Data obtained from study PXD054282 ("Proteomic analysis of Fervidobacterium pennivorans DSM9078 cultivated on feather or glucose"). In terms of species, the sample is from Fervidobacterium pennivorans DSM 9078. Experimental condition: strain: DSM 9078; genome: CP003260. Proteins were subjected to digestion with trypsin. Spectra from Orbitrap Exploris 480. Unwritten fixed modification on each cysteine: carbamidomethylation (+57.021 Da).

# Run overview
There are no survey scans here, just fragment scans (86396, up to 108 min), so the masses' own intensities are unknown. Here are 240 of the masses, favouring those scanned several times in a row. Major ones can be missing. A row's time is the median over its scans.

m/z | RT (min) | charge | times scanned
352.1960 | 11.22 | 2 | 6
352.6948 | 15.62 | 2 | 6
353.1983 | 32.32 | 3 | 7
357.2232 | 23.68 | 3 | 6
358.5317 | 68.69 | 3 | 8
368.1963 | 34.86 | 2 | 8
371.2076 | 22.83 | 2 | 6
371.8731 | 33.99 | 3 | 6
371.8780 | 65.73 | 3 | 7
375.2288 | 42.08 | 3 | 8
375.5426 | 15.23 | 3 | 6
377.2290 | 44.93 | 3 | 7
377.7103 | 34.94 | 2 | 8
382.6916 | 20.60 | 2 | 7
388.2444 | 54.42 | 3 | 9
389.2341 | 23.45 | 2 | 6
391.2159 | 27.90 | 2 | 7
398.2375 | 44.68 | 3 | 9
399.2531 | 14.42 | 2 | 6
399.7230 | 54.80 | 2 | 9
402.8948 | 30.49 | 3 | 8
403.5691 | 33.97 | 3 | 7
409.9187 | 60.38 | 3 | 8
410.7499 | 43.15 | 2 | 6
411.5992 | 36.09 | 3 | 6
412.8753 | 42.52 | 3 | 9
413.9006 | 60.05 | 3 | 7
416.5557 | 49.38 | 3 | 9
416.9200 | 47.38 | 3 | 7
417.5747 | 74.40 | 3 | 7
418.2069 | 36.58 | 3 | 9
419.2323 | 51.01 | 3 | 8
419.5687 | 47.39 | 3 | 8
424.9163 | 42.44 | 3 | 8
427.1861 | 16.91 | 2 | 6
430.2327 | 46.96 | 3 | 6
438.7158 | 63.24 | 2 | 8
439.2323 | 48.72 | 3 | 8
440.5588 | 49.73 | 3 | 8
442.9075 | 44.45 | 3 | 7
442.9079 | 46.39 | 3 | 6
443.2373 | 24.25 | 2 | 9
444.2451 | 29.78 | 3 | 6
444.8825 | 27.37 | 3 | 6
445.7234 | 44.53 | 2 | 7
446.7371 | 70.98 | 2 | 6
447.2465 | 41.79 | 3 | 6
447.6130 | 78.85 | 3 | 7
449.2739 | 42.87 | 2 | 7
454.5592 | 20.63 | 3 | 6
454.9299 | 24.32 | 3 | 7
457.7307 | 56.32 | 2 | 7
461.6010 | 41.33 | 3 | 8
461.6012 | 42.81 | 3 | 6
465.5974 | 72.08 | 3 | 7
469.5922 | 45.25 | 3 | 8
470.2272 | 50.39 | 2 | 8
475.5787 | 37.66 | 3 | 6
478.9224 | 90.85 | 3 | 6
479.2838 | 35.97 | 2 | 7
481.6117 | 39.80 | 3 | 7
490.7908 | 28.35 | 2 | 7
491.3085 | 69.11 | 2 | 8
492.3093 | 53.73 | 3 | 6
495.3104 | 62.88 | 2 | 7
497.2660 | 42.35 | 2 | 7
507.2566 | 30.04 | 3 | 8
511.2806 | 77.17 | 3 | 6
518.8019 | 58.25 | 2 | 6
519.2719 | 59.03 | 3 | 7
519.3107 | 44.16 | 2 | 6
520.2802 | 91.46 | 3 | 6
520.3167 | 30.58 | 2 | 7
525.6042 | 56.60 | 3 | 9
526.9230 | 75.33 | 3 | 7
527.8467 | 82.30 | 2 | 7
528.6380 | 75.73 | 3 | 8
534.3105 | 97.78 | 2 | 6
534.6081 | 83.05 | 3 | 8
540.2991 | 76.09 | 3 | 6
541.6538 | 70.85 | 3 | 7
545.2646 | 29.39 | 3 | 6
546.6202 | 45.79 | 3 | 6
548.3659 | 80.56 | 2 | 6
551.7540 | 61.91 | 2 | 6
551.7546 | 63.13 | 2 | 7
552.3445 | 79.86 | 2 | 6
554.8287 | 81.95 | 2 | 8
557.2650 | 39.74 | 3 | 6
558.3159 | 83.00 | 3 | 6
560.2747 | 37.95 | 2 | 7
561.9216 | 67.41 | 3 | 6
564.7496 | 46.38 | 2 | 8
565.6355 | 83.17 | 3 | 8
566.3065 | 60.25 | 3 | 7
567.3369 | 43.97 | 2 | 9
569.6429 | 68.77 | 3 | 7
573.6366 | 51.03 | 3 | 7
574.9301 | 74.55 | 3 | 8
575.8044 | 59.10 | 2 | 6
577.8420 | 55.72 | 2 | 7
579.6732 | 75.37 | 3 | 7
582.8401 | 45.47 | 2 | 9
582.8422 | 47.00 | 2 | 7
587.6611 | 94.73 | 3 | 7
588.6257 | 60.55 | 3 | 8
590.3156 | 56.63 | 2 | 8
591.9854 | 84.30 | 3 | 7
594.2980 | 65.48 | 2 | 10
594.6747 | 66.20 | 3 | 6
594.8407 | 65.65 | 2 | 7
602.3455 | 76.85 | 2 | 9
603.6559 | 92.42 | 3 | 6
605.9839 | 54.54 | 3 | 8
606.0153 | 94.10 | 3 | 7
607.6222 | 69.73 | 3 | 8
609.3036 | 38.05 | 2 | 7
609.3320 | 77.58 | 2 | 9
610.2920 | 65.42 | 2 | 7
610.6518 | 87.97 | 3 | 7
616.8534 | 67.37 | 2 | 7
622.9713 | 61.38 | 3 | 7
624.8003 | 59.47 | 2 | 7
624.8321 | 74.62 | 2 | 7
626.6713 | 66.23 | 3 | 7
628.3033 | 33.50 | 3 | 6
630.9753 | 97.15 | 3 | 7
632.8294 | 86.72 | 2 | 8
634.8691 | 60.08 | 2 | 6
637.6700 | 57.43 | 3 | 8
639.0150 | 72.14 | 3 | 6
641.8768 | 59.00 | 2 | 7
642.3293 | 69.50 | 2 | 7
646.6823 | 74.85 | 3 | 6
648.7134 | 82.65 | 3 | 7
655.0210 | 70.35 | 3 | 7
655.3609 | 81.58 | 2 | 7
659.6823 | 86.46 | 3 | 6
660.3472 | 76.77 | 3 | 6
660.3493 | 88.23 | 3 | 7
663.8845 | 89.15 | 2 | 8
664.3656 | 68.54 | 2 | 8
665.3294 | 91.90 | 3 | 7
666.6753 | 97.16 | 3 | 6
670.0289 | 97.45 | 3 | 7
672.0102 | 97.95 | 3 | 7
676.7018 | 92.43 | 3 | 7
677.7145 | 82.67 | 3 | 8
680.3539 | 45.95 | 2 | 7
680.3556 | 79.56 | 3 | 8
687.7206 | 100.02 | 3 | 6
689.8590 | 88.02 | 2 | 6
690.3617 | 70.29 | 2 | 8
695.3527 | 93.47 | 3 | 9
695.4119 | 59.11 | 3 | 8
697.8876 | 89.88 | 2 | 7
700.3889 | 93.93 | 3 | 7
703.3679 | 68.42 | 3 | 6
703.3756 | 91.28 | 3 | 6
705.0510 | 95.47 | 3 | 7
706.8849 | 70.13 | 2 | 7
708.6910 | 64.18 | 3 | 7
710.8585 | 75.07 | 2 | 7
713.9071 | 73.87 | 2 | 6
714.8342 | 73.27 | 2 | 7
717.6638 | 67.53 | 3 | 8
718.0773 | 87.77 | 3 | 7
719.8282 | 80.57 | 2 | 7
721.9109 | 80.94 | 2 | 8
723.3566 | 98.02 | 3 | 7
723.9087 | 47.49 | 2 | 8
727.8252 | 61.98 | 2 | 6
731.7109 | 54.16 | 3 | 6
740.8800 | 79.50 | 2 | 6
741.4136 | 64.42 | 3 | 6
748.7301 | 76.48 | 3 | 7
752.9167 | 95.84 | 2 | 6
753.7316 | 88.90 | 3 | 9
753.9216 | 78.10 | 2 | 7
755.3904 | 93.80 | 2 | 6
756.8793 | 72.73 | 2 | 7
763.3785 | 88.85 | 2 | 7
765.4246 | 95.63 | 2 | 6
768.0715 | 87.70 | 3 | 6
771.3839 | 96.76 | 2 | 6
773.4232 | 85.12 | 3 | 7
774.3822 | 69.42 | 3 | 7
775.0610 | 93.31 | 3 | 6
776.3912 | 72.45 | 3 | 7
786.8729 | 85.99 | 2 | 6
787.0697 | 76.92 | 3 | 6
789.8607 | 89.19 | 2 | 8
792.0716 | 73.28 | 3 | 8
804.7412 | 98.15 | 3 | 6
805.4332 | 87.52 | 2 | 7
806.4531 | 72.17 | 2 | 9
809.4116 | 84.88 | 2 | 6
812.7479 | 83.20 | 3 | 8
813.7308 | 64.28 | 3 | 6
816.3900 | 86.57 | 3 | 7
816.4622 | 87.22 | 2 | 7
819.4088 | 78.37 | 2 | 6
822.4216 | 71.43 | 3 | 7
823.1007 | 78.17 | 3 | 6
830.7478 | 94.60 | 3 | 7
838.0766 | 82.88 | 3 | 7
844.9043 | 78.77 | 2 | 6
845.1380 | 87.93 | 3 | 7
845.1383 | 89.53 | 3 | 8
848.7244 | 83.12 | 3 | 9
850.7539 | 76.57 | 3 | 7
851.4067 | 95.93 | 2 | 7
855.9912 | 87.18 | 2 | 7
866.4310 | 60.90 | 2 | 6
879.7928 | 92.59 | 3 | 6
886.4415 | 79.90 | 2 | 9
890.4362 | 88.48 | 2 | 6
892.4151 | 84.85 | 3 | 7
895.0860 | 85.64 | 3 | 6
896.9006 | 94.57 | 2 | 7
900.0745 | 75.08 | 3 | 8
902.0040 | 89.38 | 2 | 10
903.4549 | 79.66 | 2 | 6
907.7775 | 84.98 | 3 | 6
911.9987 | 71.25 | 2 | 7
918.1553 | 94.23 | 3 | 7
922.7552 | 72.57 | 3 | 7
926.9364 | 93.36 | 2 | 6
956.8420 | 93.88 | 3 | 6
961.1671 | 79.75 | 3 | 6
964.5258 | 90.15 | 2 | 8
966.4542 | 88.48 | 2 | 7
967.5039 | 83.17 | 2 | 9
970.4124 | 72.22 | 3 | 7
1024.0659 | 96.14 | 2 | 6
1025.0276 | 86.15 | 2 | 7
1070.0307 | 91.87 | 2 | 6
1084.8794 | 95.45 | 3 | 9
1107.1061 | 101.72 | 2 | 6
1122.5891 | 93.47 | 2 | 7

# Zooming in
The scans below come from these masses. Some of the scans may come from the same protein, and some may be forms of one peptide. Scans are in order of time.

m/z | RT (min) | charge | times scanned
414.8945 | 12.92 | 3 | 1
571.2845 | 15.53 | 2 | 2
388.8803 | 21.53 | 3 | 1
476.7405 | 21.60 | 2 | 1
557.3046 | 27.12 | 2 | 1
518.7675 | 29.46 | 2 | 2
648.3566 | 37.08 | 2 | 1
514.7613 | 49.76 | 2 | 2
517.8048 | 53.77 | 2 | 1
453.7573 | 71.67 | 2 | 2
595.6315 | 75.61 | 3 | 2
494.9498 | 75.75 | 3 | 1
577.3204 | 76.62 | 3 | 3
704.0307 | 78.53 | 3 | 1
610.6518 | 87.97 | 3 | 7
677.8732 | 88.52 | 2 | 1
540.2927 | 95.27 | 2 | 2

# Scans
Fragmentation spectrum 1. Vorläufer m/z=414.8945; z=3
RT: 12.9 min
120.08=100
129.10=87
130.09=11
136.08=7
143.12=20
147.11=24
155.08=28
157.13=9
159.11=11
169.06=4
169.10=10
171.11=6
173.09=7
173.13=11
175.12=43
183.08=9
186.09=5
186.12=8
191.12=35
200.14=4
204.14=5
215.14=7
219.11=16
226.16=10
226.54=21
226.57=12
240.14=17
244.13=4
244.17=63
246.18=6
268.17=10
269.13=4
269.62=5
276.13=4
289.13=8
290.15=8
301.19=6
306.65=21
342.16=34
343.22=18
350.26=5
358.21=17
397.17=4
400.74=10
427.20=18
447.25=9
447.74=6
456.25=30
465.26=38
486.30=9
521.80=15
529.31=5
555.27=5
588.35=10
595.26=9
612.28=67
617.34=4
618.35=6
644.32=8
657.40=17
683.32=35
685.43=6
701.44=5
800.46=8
Identified fragments:
129.10	y1-H2O
130.09	y1-NH3
147.11	y1
173.09	a2
183.08	b2-H2O
226.16	y2-H2O
244.17	y2
343.22	y6^2+
358.21	y3
400.74	y7^2+
456.25	y8-H2O^2+
465.26	y8^2+
486.30	y4
521.80	y9^2+
685.43	y6
800.46	y7
Sequence: EAIEDAKKNPK
Estimated probability: 0.99
From: Tripartite tricarboxylate transporter substrate binding protein (Ferpe_0139, H9U9V1)
Likely also present: FAGQHDR, charge 2, m/z 415.70; its peaks: y1 175.12, b2 219.11, y2 290.15, y3 427.20, y4 555.27, y5 612.28, y6 683.32

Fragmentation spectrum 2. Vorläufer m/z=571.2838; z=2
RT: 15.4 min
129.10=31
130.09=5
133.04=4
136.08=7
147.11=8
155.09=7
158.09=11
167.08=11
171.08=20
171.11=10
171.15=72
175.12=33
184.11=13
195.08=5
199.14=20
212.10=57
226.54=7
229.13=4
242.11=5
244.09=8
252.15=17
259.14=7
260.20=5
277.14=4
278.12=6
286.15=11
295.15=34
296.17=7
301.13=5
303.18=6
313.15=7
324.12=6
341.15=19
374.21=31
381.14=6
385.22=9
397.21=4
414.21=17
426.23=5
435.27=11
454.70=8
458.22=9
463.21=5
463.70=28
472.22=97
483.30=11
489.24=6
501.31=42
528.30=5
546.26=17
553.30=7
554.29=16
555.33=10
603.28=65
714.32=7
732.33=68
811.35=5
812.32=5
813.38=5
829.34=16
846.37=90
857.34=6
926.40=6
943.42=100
Identified fragments:
158.09	y1-NH3
171.15	a2
175.12	y1
184.11	PN-CO internal
199.14	b2
212.10	PN internal
244.09	NE internal
286.15	y2-NH3
303.18	y2
341.15	PNE internal
374.21	y3
463.21	y9-H2O^2+
463.70	y9-NH3^2+
472.22	y9^2+
489.24	y4
546.26	y5
603.28	y6
714.32	y7-H2O
732.33	y7
829.34	y8-NH3
846.37	y8
926.40	y9-NH3
943.42	y9
Sequence: VVPNEGGDAQR
Estimated probability: 0.99
From: Tripartite tricarboxylate transporter substrate binding protein (Ferpe_0139, H9U9V1)

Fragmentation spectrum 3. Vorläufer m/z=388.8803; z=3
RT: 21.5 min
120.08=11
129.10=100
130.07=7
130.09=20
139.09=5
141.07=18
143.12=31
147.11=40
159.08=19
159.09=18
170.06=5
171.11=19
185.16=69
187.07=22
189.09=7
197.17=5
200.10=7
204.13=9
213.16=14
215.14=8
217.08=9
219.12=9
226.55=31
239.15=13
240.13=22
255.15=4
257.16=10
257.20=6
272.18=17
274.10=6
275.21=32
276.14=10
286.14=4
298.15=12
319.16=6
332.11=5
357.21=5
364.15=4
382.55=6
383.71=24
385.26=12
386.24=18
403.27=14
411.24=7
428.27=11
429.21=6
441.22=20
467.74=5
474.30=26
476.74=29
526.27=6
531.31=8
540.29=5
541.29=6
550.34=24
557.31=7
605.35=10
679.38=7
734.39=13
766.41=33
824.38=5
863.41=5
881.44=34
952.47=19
Identified fragments:
120.08	F immonium
129.10	y1-H2O
130.09	y1-NH3
143.12	VA-CO internal
147.11	y1
159.08	AD-CO internal
171.11	VA internal
185.16	a2
187.07	AD internal
189.09	SE-CO internal
213.16	b2
217.08	SE internal
257.16	QK internal
257.20	y2-H2O
274.10	ADS internal
275.21	y2
276.14	FQ internal
286.14	VAD internal
332.11	DSE internal
364.15	SEF internal
383.71	y6^2+
385.26	y3-H2O
386.24	y3-NH3
403.27	y3
441.22	y7^2+
467.74	y8-H2O^2+
476.74	y8^2+
526.27	y9^2+
550.34	y4
679.38	y5
766.41	y6
881.44	y7
952.47	y8
Sequence: IVADSEFQKK
Estimated probability: 0.99
From: Tripartite tricarboxylate transporter substrate binding protein (Ferpe_0139, H9U9V1)
Likely also present: KWIEMAQKK, charge 3, m/z 387.89; its peaks: b3 428.27, y4 474.30, b4 557.31, y5 605.35, y6 734.39

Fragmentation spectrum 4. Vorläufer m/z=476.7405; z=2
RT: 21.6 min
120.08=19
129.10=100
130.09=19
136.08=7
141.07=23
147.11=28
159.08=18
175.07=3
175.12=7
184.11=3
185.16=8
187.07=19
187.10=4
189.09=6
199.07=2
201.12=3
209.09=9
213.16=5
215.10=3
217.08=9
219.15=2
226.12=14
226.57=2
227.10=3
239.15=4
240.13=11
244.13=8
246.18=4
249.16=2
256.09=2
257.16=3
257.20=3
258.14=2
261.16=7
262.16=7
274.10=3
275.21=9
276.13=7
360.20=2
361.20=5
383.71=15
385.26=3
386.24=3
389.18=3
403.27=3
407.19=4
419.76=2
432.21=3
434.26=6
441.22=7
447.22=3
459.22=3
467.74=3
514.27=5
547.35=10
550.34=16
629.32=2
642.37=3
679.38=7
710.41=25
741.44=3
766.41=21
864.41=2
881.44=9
Relative to scan 3, this peptide measures about 212.15 Da lighter. Recurring here: that scan's y2, y3, y4, y5, y6, y6^2+, y7 and y7^2+.
Identified fragments:
120.08	F immonium
129.10	y1-H2O
130.09	y1-NH3
147.11	y1
159.08	a2
187.07	b2
256.09	b3-H2O
257.20	y2-H2O
274.10	b3
275.21	y2
383.71	y6^2+
385.26	y3-H2O
386.24	y3-NH3
403.27	y3
432.21	y7-H2O^2+
441.22	y7^2+
467.74	p-H2O^2+
550.34	y4
679.38	y5
766.41	y6
864.41	y7-NH3
881.44	y7
Sequence: ADSEFQKK
Estimated probability: 0.99
From: Tripartite tricarboxylate transporter substrate binding protein (Ferpe_0139, H9U9V1)

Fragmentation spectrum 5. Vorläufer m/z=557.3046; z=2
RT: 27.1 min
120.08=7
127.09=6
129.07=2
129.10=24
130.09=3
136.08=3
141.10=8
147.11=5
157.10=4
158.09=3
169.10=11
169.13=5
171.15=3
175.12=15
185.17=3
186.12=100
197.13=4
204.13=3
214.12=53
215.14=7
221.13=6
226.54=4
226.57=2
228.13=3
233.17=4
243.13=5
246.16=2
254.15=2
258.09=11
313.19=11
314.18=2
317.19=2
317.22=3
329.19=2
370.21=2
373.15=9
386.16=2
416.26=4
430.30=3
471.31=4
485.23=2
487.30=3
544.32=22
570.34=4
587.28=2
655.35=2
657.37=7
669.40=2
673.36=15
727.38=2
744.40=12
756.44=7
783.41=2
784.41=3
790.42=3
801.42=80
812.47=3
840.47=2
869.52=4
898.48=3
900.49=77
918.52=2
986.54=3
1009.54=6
Identified fragments:
129.07	GA internal
129.10	VG-CO internal
157.10	VG internal
158.09	y1-NH3
175.12	y1
186.12	a2
214.12	b2
228.13	VGA internal
246.16	y2
313.19	b3
317.19	y3
370.21	b4
416.26	y4
487.30	y5
544.32	y6
655.35	y7-H2O
673.36	y7
727.38	y8-NH3
744.40	y8
783.41	y9-H2O
801.42	y9
900.49	y10
Sequence: NVVGAEGAVAAR
Estimated probability: 0.99
From: Tripartite tricarboxylate transporter substrate binding protein (Ferpe_0139, H9U9V1)

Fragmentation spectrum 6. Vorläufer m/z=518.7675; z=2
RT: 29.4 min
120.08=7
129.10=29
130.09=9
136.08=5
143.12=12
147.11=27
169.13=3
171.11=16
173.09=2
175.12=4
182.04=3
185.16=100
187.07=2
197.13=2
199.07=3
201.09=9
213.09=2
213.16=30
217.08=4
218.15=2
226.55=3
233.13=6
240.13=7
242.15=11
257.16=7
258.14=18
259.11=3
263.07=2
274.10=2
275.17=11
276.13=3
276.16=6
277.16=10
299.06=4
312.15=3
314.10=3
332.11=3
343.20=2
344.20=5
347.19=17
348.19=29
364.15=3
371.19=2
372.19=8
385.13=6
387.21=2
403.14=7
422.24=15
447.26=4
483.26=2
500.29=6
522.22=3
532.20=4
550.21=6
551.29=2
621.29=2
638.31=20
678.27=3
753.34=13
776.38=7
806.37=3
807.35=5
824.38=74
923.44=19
Compared with scan 3, the neutral mass is about 128.10 Da lighter. Shared peaks include that scan's b2 and y1. Shifted by that mass: scan 3's y3 to 275.17 (y2 here), y4 to 422.24 (y3 here), y6 to 638.31 (y5 here), y7 to 753.34 (y6 here), y8 to 824.38 (y7 here).
Identified fragments:
120.08	F immonium
129.10	y1-H2O
130.09	y1-NH3
143.12	VA-CO internal
147.11	y1
171.11	VA internal
185.16	a2
187.07	AD internal
199.07	SE-H2O internal
213.16	b2
217.08	SE internal
257.16	y2-H2O
258.14	y2-NH3
274.10	ADS internal
275.17	y2
314.10	DSE-H2O internal
332.11	DSE internal
364.15	SEF internal
403.14	ADSE internal
422.24	y3
621.29	y5-NH3
638.31	y5
753.34	y6
806.37	y7-H2O
807.35	y7-NH3
824.38	y7
923.44	y8
Sequence: IVADSEFQK
Estimated probability: 0.99
From: Tripartite tricarboxylate transporter substrate binding protein (Ferpe_0139, H9U9V1)

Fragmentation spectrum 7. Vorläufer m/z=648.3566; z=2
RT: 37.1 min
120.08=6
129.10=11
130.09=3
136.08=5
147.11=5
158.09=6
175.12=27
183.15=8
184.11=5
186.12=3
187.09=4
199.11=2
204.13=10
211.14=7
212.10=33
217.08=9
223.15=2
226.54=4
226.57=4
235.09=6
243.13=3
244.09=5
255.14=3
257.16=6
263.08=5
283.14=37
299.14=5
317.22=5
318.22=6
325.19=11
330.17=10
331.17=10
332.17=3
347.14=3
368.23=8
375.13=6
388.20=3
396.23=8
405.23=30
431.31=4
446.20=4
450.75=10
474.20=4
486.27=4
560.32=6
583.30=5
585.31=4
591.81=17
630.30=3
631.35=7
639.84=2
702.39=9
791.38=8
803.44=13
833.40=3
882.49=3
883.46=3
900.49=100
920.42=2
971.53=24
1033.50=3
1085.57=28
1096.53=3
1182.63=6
Identified fragments:
158.09	y1-NH3
175.12	y1
183.15	a2
184.11	PN-CO internal
199.11	PT internal
211.14	b2
212.10	PN internal
283.14	PNA internal
325.19	b3
368.23	a4
396.23	b4
450.75	y9^2+
486.27	y10^2+
560.32	y5
583.30	y12-NH3^2+
591.81	y12^2+
631.35	y6
639.84	p-NH3^2+
702.39	y7
803.44	y8
883.46	y9-NH3
900.49	y9
971.53	y10
1085.57	y11
1182.63	y12
Sequence: IPNAPTAASQGLR
Estimated probability: 0.99
From: Tripartite tricarboxylate transporter substrate binding protein (Ferpe_0139, H9U9V1)

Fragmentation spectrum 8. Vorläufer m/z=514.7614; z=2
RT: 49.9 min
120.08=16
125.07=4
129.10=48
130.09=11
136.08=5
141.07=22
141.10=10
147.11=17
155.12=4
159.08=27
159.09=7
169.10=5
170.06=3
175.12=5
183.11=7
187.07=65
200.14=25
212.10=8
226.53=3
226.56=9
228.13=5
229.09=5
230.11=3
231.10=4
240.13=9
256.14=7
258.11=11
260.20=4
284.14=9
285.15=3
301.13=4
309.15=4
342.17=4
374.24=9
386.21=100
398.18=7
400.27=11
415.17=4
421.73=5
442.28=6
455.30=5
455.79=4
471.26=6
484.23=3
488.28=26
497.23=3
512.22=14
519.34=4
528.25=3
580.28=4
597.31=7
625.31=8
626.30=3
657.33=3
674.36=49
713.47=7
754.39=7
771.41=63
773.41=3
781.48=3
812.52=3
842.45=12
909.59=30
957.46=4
Identified fragments:
129.10	y1-H2O
130.09	y1-NH3
141.10	AP-CO internal
147.11	y1
159.08	a2
159.09	W immonium
169.10	AP internal
187.07	b2
200.14	NL-CO internal
228.13	NL internal
229.09	NN internal
230.11	a3
256.14	PW-CO internal
258.11	b3
260.20	y2
284.14	PW internal
301.13	WN internal
374.24	y3
386.21	y6^2+
398.18	PWN internal
415.17	WNN internal
421.73	y7^2+
471.26	y4-NH3
488.28	y4
512.22	PWNN internal
625.31	PWNNL internal
674.36	y5
754.39	y6-NH3
771.41	y6
842.45	y7
Sequence: ADAPWNNLK
Estimated probability: 0.99
From: Tripartite tricarboxylate transporter substrate binding protein (Ferpe_0139, H9U9V1)

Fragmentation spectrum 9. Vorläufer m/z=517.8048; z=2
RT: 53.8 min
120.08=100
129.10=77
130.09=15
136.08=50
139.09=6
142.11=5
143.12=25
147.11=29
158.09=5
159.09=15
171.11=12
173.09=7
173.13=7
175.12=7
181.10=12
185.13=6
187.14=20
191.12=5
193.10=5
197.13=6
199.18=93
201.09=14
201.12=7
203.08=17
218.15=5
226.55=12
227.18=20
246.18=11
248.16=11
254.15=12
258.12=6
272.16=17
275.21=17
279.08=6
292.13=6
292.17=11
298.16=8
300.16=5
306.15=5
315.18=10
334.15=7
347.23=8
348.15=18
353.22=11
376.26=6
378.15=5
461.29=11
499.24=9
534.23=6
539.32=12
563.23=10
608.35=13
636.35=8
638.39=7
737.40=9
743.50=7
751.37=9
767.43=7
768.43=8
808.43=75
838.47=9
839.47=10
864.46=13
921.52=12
Identified fragments:
120.08	F immonium
129.10	y1-H2O
130.09	y1-NH3
147.11	y1
159.09	W immonium
173.09	AE-CO internal
185.13	IA internal
199.18	a2
201.09	AE internal
227.18	b2
275.21	y2
315.18	WK internal
348.15	AEF internal
461.29	y3
608.35	y4
737.40	y5
808.43	y6
921.52	y7
Sequence: LIAEFWKK
Estimated probability: 0.99
From: Tripartite tricarboxylate transporter substrate binding protein (Ferpe_0139, H9U9V1)
Likely also present: M(ox)MVNAFAEVYKTK, charge 3, m/z 516.59; its peaks: y2 248.16, b2 279.08, y3 376.26, b3 378.15, y4 539.32, b5 563.23, y5 638.39, y6 767.43, y7 838.47

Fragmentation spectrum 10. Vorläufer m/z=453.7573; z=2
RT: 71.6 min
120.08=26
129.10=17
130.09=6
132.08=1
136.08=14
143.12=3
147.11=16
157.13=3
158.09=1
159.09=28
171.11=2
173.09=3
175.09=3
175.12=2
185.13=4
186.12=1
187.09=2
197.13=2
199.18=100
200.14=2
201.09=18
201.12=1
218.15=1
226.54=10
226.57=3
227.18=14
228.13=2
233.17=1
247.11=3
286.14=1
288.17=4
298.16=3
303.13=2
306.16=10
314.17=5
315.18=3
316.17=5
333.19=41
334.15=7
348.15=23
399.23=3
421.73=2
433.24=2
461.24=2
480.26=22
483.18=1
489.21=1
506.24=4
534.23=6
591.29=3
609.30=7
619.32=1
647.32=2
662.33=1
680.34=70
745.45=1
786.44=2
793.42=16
Compared with scan 9, this peptide measures about 128.10 Da lighter. The peaks in common include scan 9's b2 and y1. Moved by the same mass: that scan's y3 to 333.19 (y2 here), y4 to 480.26 (y3 here), y5 to 609.30 (y4 here), y6 to 680.34 (y5 here), y7 to 793.42 (y6 here).
Identified fragments:
120.08	F immonium
129.10	y1-H2O
130.09	y1-NH3
147.11	y1
157.13	IA-CO internal
159.09	W immonium
173.09	AE-CO internal
185.13	IA internal
199.18	a2
201.09	AE internal
227.18	b2
314.17	IAE internal
315.18	y2-H2O
316.17	y2-NH3
333.19	y2
348.15	AEF internal
461.24	IAEF internal
480.26	y3
534.23	AEFW internal
591.29	y4-H2O
609.30	y4
662.33	y5-H2O
680.34	y5
793.42	y6
Sequence: LIAEFWK
Estimated probability: 0.99
From: Tripartite tricarboxylate transporter substrate binding protein (Ferpe_0139, H9U9V1)

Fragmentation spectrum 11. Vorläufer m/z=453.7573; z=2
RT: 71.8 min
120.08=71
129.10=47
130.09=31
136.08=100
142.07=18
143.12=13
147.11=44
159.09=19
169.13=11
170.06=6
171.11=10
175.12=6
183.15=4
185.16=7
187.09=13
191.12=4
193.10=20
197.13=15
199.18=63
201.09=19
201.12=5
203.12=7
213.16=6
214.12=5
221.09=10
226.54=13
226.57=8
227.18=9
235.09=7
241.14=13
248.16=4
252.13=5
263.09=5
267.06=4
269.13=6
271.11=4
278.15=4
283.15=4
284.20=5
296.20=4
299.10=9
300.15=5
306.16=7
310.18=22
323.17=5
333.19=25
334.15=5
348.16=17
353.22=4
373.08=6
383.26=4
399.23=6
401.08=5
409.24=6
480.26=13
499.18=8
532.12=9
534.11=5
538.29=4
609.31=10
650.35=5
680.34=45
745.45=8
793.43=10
Same precursor as scan 10 and at about the same time. Recurring here: that scan's b2, y1, y2, y3, y5 and y6.
Identified fragments:
120.08	F immonium
129.10	y1-H2O
130.09	y1-NH3
147.11	y1
159.09	W immonium
199.18	a2
227.18	b2
333.19	y2
348.16	AEF internal
409.24	b4-H2O
480.26	y3
680.34	y5
793.43	y6
Sequence: LIAEFWK
Estimated probability: 0.99
From: Tripartite tricarboxylate transporter substrate binding protein (Ferpe_0139, H9U9V1)

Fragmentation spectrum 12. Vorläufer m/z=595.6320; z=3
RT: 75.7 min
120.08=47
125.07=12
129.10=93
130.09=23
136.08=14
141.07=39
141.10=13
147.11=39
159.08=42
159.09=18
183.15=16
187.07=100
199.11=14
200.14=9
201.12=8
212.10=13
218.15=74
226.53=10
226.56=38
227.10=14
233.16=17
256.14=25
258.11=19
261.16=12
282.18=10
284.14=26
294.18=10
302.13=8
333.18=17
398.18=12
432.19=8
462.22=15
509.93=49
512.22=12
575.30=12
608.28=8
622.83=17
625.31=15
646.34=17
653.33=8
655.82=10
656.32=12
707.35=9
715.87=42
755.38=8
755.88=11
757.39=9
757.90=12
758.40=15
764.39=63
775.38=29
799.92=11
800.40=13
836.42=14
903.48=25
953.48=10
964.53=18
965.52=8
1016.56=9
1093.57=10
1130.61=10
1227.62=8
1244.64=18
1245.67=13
Against scan 8, the neutral mass is about 756.37 Da heavier. Recurring here: that scan's b2, b3 and y1. Moved by the same mass, divided by the ion's charge: that scan's y2 to 1016.56 (y9 here), y3 to 1130.61 (y10 here), y4 to 1244.64 (y11 here), y6^2+ to 764.39 (y13^2+ here), y7^2+ to 799.92 (y14^2+ here).
Identified fragments:
129.10	y1-H2O
130.09	y1-NH3
147.11	y1
159.08	a2
159.09	W immonium
187.07	b2
200.14	y2-H2O
201.12	y2-NH3
218.15	y2
256.14	PW-CO internal
258.11	b3
284.14	PW internal
333.18	y3
398.18	PWN internal
462.22	y4
509.93	y13^3+
512.22	PWNN internal
575.30	y5
622.83	y11^2+
625.31	PWNNL internal
646.34	y6
653.33	b12-H2O^2+
707.35	y12-NH3^2+
715.87	y12^2+
755.38	y13-H2O^2+
755.88	y13-NH3^2+
764.39	y13^2+
775.38	y7
799.92	y14^2+
903.48	y8
1016.56	y9
1130.61	y10
1227.62	y11-NH3
1244.64	y11
Sequence: ADAPWNNLKEAIEDAK
Estimated probability: 0.99
From: Tripartite tricarboxylate transporter substrate binding protein (Ferpe_0139, H9U9V1)

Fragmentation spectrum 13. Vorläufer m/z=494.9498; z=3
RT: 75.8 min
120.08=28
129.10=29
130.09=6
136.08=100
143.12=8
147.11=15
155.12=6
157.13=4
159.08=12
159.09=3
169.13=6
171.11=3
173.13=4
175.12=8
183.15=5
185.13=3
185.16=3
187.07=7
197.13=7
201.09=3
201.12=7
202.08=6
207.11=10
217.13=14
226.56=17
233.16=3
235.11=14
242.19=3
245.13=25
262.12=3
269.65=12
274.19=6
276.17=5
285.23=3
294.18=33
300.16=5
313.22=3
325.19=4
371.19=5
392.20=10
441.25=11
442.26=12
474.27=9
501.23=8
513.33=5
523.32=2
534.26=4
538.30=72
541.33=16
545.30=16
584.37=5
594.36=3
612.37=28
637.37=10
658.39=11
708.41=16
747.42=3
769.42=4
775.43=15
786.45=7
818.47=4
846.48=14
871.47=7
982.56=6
Identified fragments:
120.08	F immonium
129.10	y1-H2O
130.09	y1-NH3
136.08	Y immonium
143.12	VA-CO internal
147.11	y1
157.13	LA-CO internal
169.13	VP-CO internal
171.11	VA internal
185.13	LA internal
197.13	VP internal
201.09	AE internal
207.11	AY-CO internal
217.13	PF-CO internal
235.11	AY internal
242.19	b2
245.13	PF internal
269.65	y4^2+
276.17	y2-H2O
285.23	a3
294.18	y2
300.16	AEV internal
313.22	b3
371.19	AEVA internal
392.20	PFF internal
441.25	y3
442.26	b4
523.32	b5-H2O
538.30	y4
541.33	b5
584.37	a6
594.36	b6-H2O
612.37	b6
637.37	y5
708.41	y6
775.43	b7
846.48	b8
871.47	y7
Sequence: KLAEVAYAVPFFK
Estimated probability: 0.99
From: Tripartite tricarboxylate transporter substrate binding protein (Ferpe_0139, H9U9V1)

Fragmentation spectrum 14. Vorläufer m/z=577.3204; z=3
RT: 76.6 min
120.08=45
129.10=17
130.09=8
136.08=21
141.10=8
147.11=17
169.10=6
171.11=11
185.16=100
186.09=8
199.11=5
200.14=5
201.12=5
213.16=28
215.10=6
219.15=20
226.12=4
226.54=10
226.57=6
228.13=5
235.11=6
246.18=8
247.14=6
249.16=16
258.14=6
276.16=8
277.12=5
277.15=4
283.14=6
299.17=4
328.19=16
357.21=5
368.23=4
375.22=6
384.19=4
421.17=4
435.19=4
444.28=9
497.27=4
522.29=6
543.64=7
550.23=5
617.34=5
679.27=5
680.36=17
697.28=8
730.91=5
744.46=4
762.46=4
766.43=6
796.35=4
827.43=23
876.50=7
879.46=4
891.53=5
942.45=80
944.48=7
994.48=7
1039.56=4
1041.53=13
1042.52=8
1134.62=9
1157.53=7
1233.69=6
Identified fragments:
120.08	F immonium
129.10	y1-H2O
130.09	y1-NH3
147.11	y1
171.11	a2
199.11	b2
258.14	y2-H2O
276.16	y2
283.14	PAN internal
299.17	ANI internal
384.19	b4
497.27	b5
543.64	y14^3+
617.34	y10^2+
730.91	y12^2+
744.46	y6
766.43	y13^2+
891.53	y7
1134.62	y9
1233.69	y10
Sequence: TPANIVNEFNKIIEK
Estimated probability: 0.99
From: Tripartite tricarboxylate transporter substrate binding protein (Ferpe_0139, H9U9V1)

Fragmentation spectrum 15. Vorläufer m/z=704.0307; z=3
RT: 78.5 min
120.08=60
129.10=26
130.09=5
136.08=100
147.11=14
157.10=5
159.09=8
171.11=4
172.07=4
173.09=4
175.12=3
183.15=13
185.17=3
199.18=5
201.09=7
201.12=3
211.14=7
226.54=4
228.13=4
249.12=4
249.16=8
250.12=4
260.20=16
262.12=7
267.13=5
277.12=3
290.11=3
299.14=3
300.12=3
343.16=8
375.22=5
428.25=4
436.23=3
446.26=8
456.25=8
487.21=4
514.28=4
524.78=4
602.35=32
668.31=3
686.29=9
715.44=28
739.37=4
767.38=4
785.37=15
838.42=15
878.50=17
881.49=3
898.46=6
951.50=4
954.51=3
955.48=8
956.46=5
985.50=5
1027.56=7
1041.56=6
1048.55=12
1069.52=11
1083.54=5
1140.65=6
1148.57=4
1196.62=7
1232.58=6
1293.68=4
Identified fragments:
129.10	y1-H2O
130.09	y1-NH3
136.08	Y immonium
147.11	y1
157.10	GV internal
159.09	W immonium
171.11	AV internal
172.07	GN internal
228.13	GVA internal
260.20	y2
343.16	GVAD internal
375.22	y3
428.25	y4-H2O
436.23	HQAV internal
446.26	y4
487.21	b3
602.35	y6
715.44	y7
785.37	b6
878.50	y8
898.46	b7
955.48	b8
1041.56	y9
1069.52	b9
1232.58	b10
Sequence: WYHQAVLGNYYLGVADIK
Estimated probability: 0.99
From: Tripartite tricarboxylate transporter substrate binding protein (Ferpe_0139, H9U9V1)

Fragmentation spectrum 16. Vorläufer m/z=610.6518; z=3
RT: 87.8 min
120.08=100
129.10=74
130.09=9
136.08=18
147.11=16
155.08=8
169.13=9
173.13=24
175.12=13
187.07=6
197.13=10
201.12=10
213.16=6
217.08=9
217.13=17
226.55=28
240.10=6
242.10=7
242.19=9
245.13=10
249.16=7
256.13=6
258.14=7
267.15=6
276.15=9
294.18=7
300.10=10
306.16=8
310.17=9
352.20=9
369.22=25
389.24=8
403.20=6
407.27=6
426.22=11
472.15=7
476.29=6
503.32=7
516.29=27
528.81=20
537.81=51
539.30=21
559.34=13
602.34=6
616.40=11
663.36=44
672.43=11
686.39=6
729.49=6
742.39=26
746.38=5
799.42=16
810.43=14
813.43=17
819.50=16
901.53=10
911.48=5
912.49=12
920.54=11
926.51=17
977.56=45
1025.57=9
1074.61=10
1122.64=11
Identified fragments:
120.08	F immonium
173.13	a2
175.12	y1
201.12	b2
352.20	y3-NH3
369.22	y3
476.29	b4
516.29	y4
663.36	y5
810.43	y6
911.48	y7
Sequence: SLKFPMTNTFFFPPR
Estimated probability: 0.99
From: Tripartite tricarboxylate transporter substrate binding protein (Ferpe_0139, H9U9V1)
Likely also present: FPGTFLGIIEK, charge 2, m/z 611.35; its peaks: y1 147.11, b2 245.13, y2 276.15, y3 389.24, b4 403.20, y5 559.34, y6 672.43, y7 819.50, y8 920.54, y9 977.56

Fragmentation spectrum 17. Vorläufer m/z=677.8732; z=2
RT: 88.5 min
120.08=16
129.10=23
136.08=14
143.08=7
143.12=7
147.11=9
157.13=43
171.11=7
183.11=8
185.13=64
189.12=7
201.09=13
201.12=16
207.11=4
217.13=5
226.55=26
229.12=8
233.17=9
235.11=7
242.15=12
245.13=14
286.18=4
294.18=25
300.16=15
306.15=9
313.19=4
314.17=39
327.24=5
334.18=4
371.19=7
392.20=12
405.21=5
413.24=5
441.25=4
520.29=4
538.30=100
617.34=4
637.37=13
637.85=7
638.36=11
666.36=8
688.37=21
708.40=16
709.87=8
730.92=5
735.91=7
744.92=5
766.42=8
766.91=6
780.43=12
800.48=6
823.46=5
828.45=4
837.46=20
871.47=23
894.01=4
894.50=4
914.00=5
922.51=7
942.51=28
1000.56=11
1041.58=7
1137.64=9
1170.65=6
Against scan 13, the neutral mass is about 128.10 Da lighter. Recurring here: that scan's y1, y2, y3, y4, y5, y6 and y7. Moved by the same mass: that scan's b3 to 185.13 (b2 here), b4 to 314.17 (b3 here), b5 to 413.24 (b4 here).
Identified fragments:
120.08	F immonium
129.10	y1-H2O
136.08	Y immonium
143.12	VA-CO internal
147.11	y1
157.13	a2
171.11	VA internal
185.13	b2
201.09	AE internal
201.12	EV-CO internal
207.11	AY-CO internal
217.13	PF-CO internal
229.12	EV internal
235.11	AY internal
245.13	PF internal
286.18	a3
294.18	y2
300.16	AEV internal
306.15	AYA internal
314.17	b3
334.18	VAY internal
371.19	AEVA internal
392.20	PFF internal
405.21	VAYA internal
413.24	b4
441.25	y3
520.29	y4-H2O
538.30	y4
637.37	y5
708.40	y6
871.47	y7
942.51	y8
1041.58	y9
Sequence: LAEVAYAVPFFK
Estimated probability: 0.99
From: Tripartite tricarboxylate transporter substrate binding protein (Ferpe_0139, H9U9V1)

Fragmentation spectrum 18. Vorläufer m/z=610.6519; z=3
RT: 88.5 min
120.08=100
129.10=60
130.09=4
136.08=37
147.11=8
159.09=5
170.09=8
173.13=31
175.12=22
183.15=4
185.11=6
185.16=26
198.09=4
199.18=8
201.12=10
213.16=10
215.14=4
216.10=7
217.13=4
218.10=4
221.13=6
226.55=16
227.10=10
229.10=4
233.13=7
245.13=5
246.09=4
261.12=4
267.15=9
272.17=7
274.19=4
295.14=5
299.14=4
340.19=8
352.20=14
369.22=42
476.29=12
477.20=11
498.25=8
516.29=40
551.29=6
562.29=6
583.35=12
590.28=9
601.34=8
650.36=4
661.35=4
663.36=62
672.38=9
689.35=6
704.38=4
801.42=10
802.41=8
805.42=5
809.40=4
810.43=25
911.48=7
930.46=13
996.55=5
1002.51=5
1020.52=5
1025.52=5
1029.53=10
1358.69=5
Same precursor as scan 16. The peaks in common include that scan's b2, b4, y1, y3, y4, y5, y6 and y7.
Identified fragments:
120.08	F immonium
173.13	a2
175.12	y1
185.11	y3^2+
198.09	TN-H2O internal
201.12	b2
216.10	TN internal
217.13	FP-CO internal
229.10	PM internal
245.13	FP internal
267.15	FF-CO internal
272.17	y2
295.14	FF internal
352.20	y3-NH3
369.22	y3
476.29	b4
516.29	y4
663.36	y5
704.38	b6
805.42	b7
810.43	y6
911.48	y7
1002.51	b9-H2O
1020.52	b9
1025.52	y8
Sequence: SLKFPMTNTFFFPPR
Estimated probability: 0.99
From: Tripartite tricarboxylate transporter substrate binding protein (Ferpe_0139, H9U9V1)

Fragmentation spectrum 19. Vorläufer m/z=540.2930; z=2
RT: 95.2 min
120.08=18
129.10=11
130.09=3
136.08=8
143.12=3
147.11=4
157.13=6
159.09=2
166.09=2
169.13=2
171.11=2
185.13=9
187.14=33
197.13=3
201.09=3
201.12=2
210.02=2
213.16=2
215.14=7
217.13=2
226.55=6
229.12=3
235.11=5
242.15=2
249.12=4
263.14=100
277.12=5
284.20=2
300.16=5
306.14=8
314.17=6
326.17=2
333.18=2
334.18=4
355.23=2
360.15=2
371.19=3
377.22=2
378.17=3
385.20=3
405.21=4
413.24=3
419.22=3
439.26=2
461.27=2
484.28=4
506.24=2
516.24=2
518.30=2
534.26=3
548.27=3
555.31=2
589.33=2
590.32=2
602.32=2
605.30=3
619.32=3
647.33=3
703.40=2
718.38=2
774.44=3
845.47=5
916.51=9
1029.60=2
Against scan 17, the neutral mass is about 275.16 Da lighter. The peaks in common include that scan's b2, b3 and b4. Moved by the same mass: scan 17's y3 to 166.09 (y1 here), y4 to 263.14 (y2 here).
Identified fragments:
120.08	F immonium
136.08	Y immonium
143.12	VA-CO internal
157.13	a2
166.09	y1
169.13	VP-CO internal
171.11	VA internal
185.13	b2
197.13	VP internal
201.09	AE internal
201.12	EV-CO internal
229.12	EV internal
235.11	AY internal
263.14	y2
300.16	AEV internal
306.14	AYA internal
314.17	b3
334.18	VAY internal
371.19	AEVA internal
405.21	VAYA internal
413.24	b4
484.28	b5
647.33	b6
718.38	b7
Sequence: LAEVAYAVPF
Estimated probability: 0.99
From: Tripartite tricarboxylate transporter substrate binding protein (Ferpe_0139, H9U9V1)

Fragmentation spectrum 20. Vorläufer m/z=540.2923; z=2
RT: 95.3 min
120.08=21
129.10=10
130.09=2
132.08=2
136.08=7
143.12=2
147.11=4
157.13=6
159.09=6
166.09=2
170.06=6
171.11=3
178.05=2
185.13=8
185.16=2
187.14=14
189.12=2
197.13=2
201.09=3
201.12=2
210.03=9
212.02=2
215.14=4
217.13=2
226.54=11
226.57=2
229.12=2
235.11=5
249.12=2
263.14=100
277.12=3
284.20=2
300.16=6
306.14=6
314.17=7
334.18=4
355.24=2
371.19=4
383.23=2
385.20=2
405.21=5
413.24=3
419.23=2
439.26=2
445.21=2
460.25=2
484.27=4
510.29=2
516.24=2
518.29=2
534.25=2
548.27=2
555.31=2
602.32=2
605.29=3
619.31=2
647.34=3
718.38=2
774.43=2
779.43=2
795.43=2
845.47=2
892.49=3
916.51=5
The same precursor as scan 19 and at about the same time. The peaks in common include scan 19's b2, b3, b4, b5, b6, b7, y1 and y2.
Identified fragments:
120.08	F immonium
136.08	Y immonium
143.12	VA-CO internal
157.13	a2
166.09	y1
171.11	VA internal
185.13	b2
197.13	VP internal
201.09	AE internal
201.12	EV-CO internal
229.12	EV internal
235.11	AY internal
263.14	y2
300.16	AEV internal
306.14	AYA internal
314.17	b3
334.18	VAY internal
371.19	AEVA internal
405.21	VAYA internal
413.24	b4
484.27	b5
647.34	b6
718.38	b7
Sequence: LAEVAYAVPF
Estimated probability: 0.99
From: Tripartite tricarboxylate transporter substrate binding protein (Ferpe_0139, H9U9V1)

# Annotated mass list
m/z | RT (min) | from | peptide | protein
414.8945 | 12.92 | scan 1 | EAIEDAKKNPK | Tripartite tricarboxylate transporter substrate binding protein (H9U9V1)
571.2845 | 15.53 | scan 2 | VVPNEGGDAQR | Tripartite tricarboxylate transporter substrate binding protein (H9U9V1)
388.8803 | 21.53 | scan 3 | IVADSEFQKK | Tripartite tricarboxylate transporter substrate binding protein (H9U9V1)
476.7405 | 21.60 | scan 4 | ADSEFQKK | Tripartite tricarboxylate transporter substrate binding protein (H9U9V1)
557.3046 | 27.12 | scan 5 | NVVGAEGAVAAR | Tripartite tricarboxylate transporter substrate binding protein (H9U9V1)
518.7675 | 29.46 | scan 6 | IVADSEFQK | Tripartite tricarboxylate transporter substrate binding protein (H9U9V1)
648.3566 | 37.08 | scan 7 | IPNAPTAASQGLR | Tripartite tricarboxylate transporter substrate binding protein (H9U9V1)
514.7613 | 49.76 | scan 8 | ADAPWNNLK | Tripartite tricarboxylate transporter substrate binding protein (H9U9V1)
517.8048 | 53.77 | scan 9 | LIAEFWKK | Tripartite tricarboxylate transporter substrate binding protein (H9U9V1)
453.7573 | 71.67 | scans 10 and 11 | LIAEFWK | Tripartite tricarboxylate transporter substrate binding protein (H9U9V1)
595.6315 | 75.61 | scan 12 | ADAPWNNLKEAIEDAK | Tripartite tricarboxylate transporter substrate binding protein (H9U9V1)
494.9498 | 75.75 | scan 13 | KLAEVAYAVPFFK | Tripartite tricarboxylate transporter substrate binding protein (H9U9V1)
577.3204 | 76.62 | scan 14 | TPANIVNEFNKIIEK | Tripartite tricarboxylate transporter substrate binding protein (H9U9V1)
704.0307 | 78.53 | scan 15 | WYHQAVLGNYYLGVADIK | Tripartite tricarboxylate transporter substrate binding protein (H9U9V1)
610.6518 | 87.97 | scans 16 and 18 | SLKFPMTNTFFFPPR | Tripartite tricarboxylate transporter substrate binding protein (H9U9V1)
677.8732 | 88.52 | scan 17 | LAEVAYAVPFFK | Tripartite tricarboxylate transporter substrate binding protein (H9U9V1)
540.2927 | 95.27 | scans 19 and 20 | LAEVAYAVPF | Tripartite tricarboxylate transporter substrate binding protein (H9U9V1)

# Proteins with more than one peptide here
- Scans 1, 2, 3, 4, 5, 6, 7, 8, 9, 10, 11, 12, 13, 14, 15, 16, 17, 18, 19 and 20: 17 peptides of Tripartite tricarboxylate transporter substrate binding protein (Ferpe_0139, H9U9V1). These scans cover residues 49-56, 66-77, 91-108, 129-148, 177-187 and 229-293 of its 317 residues.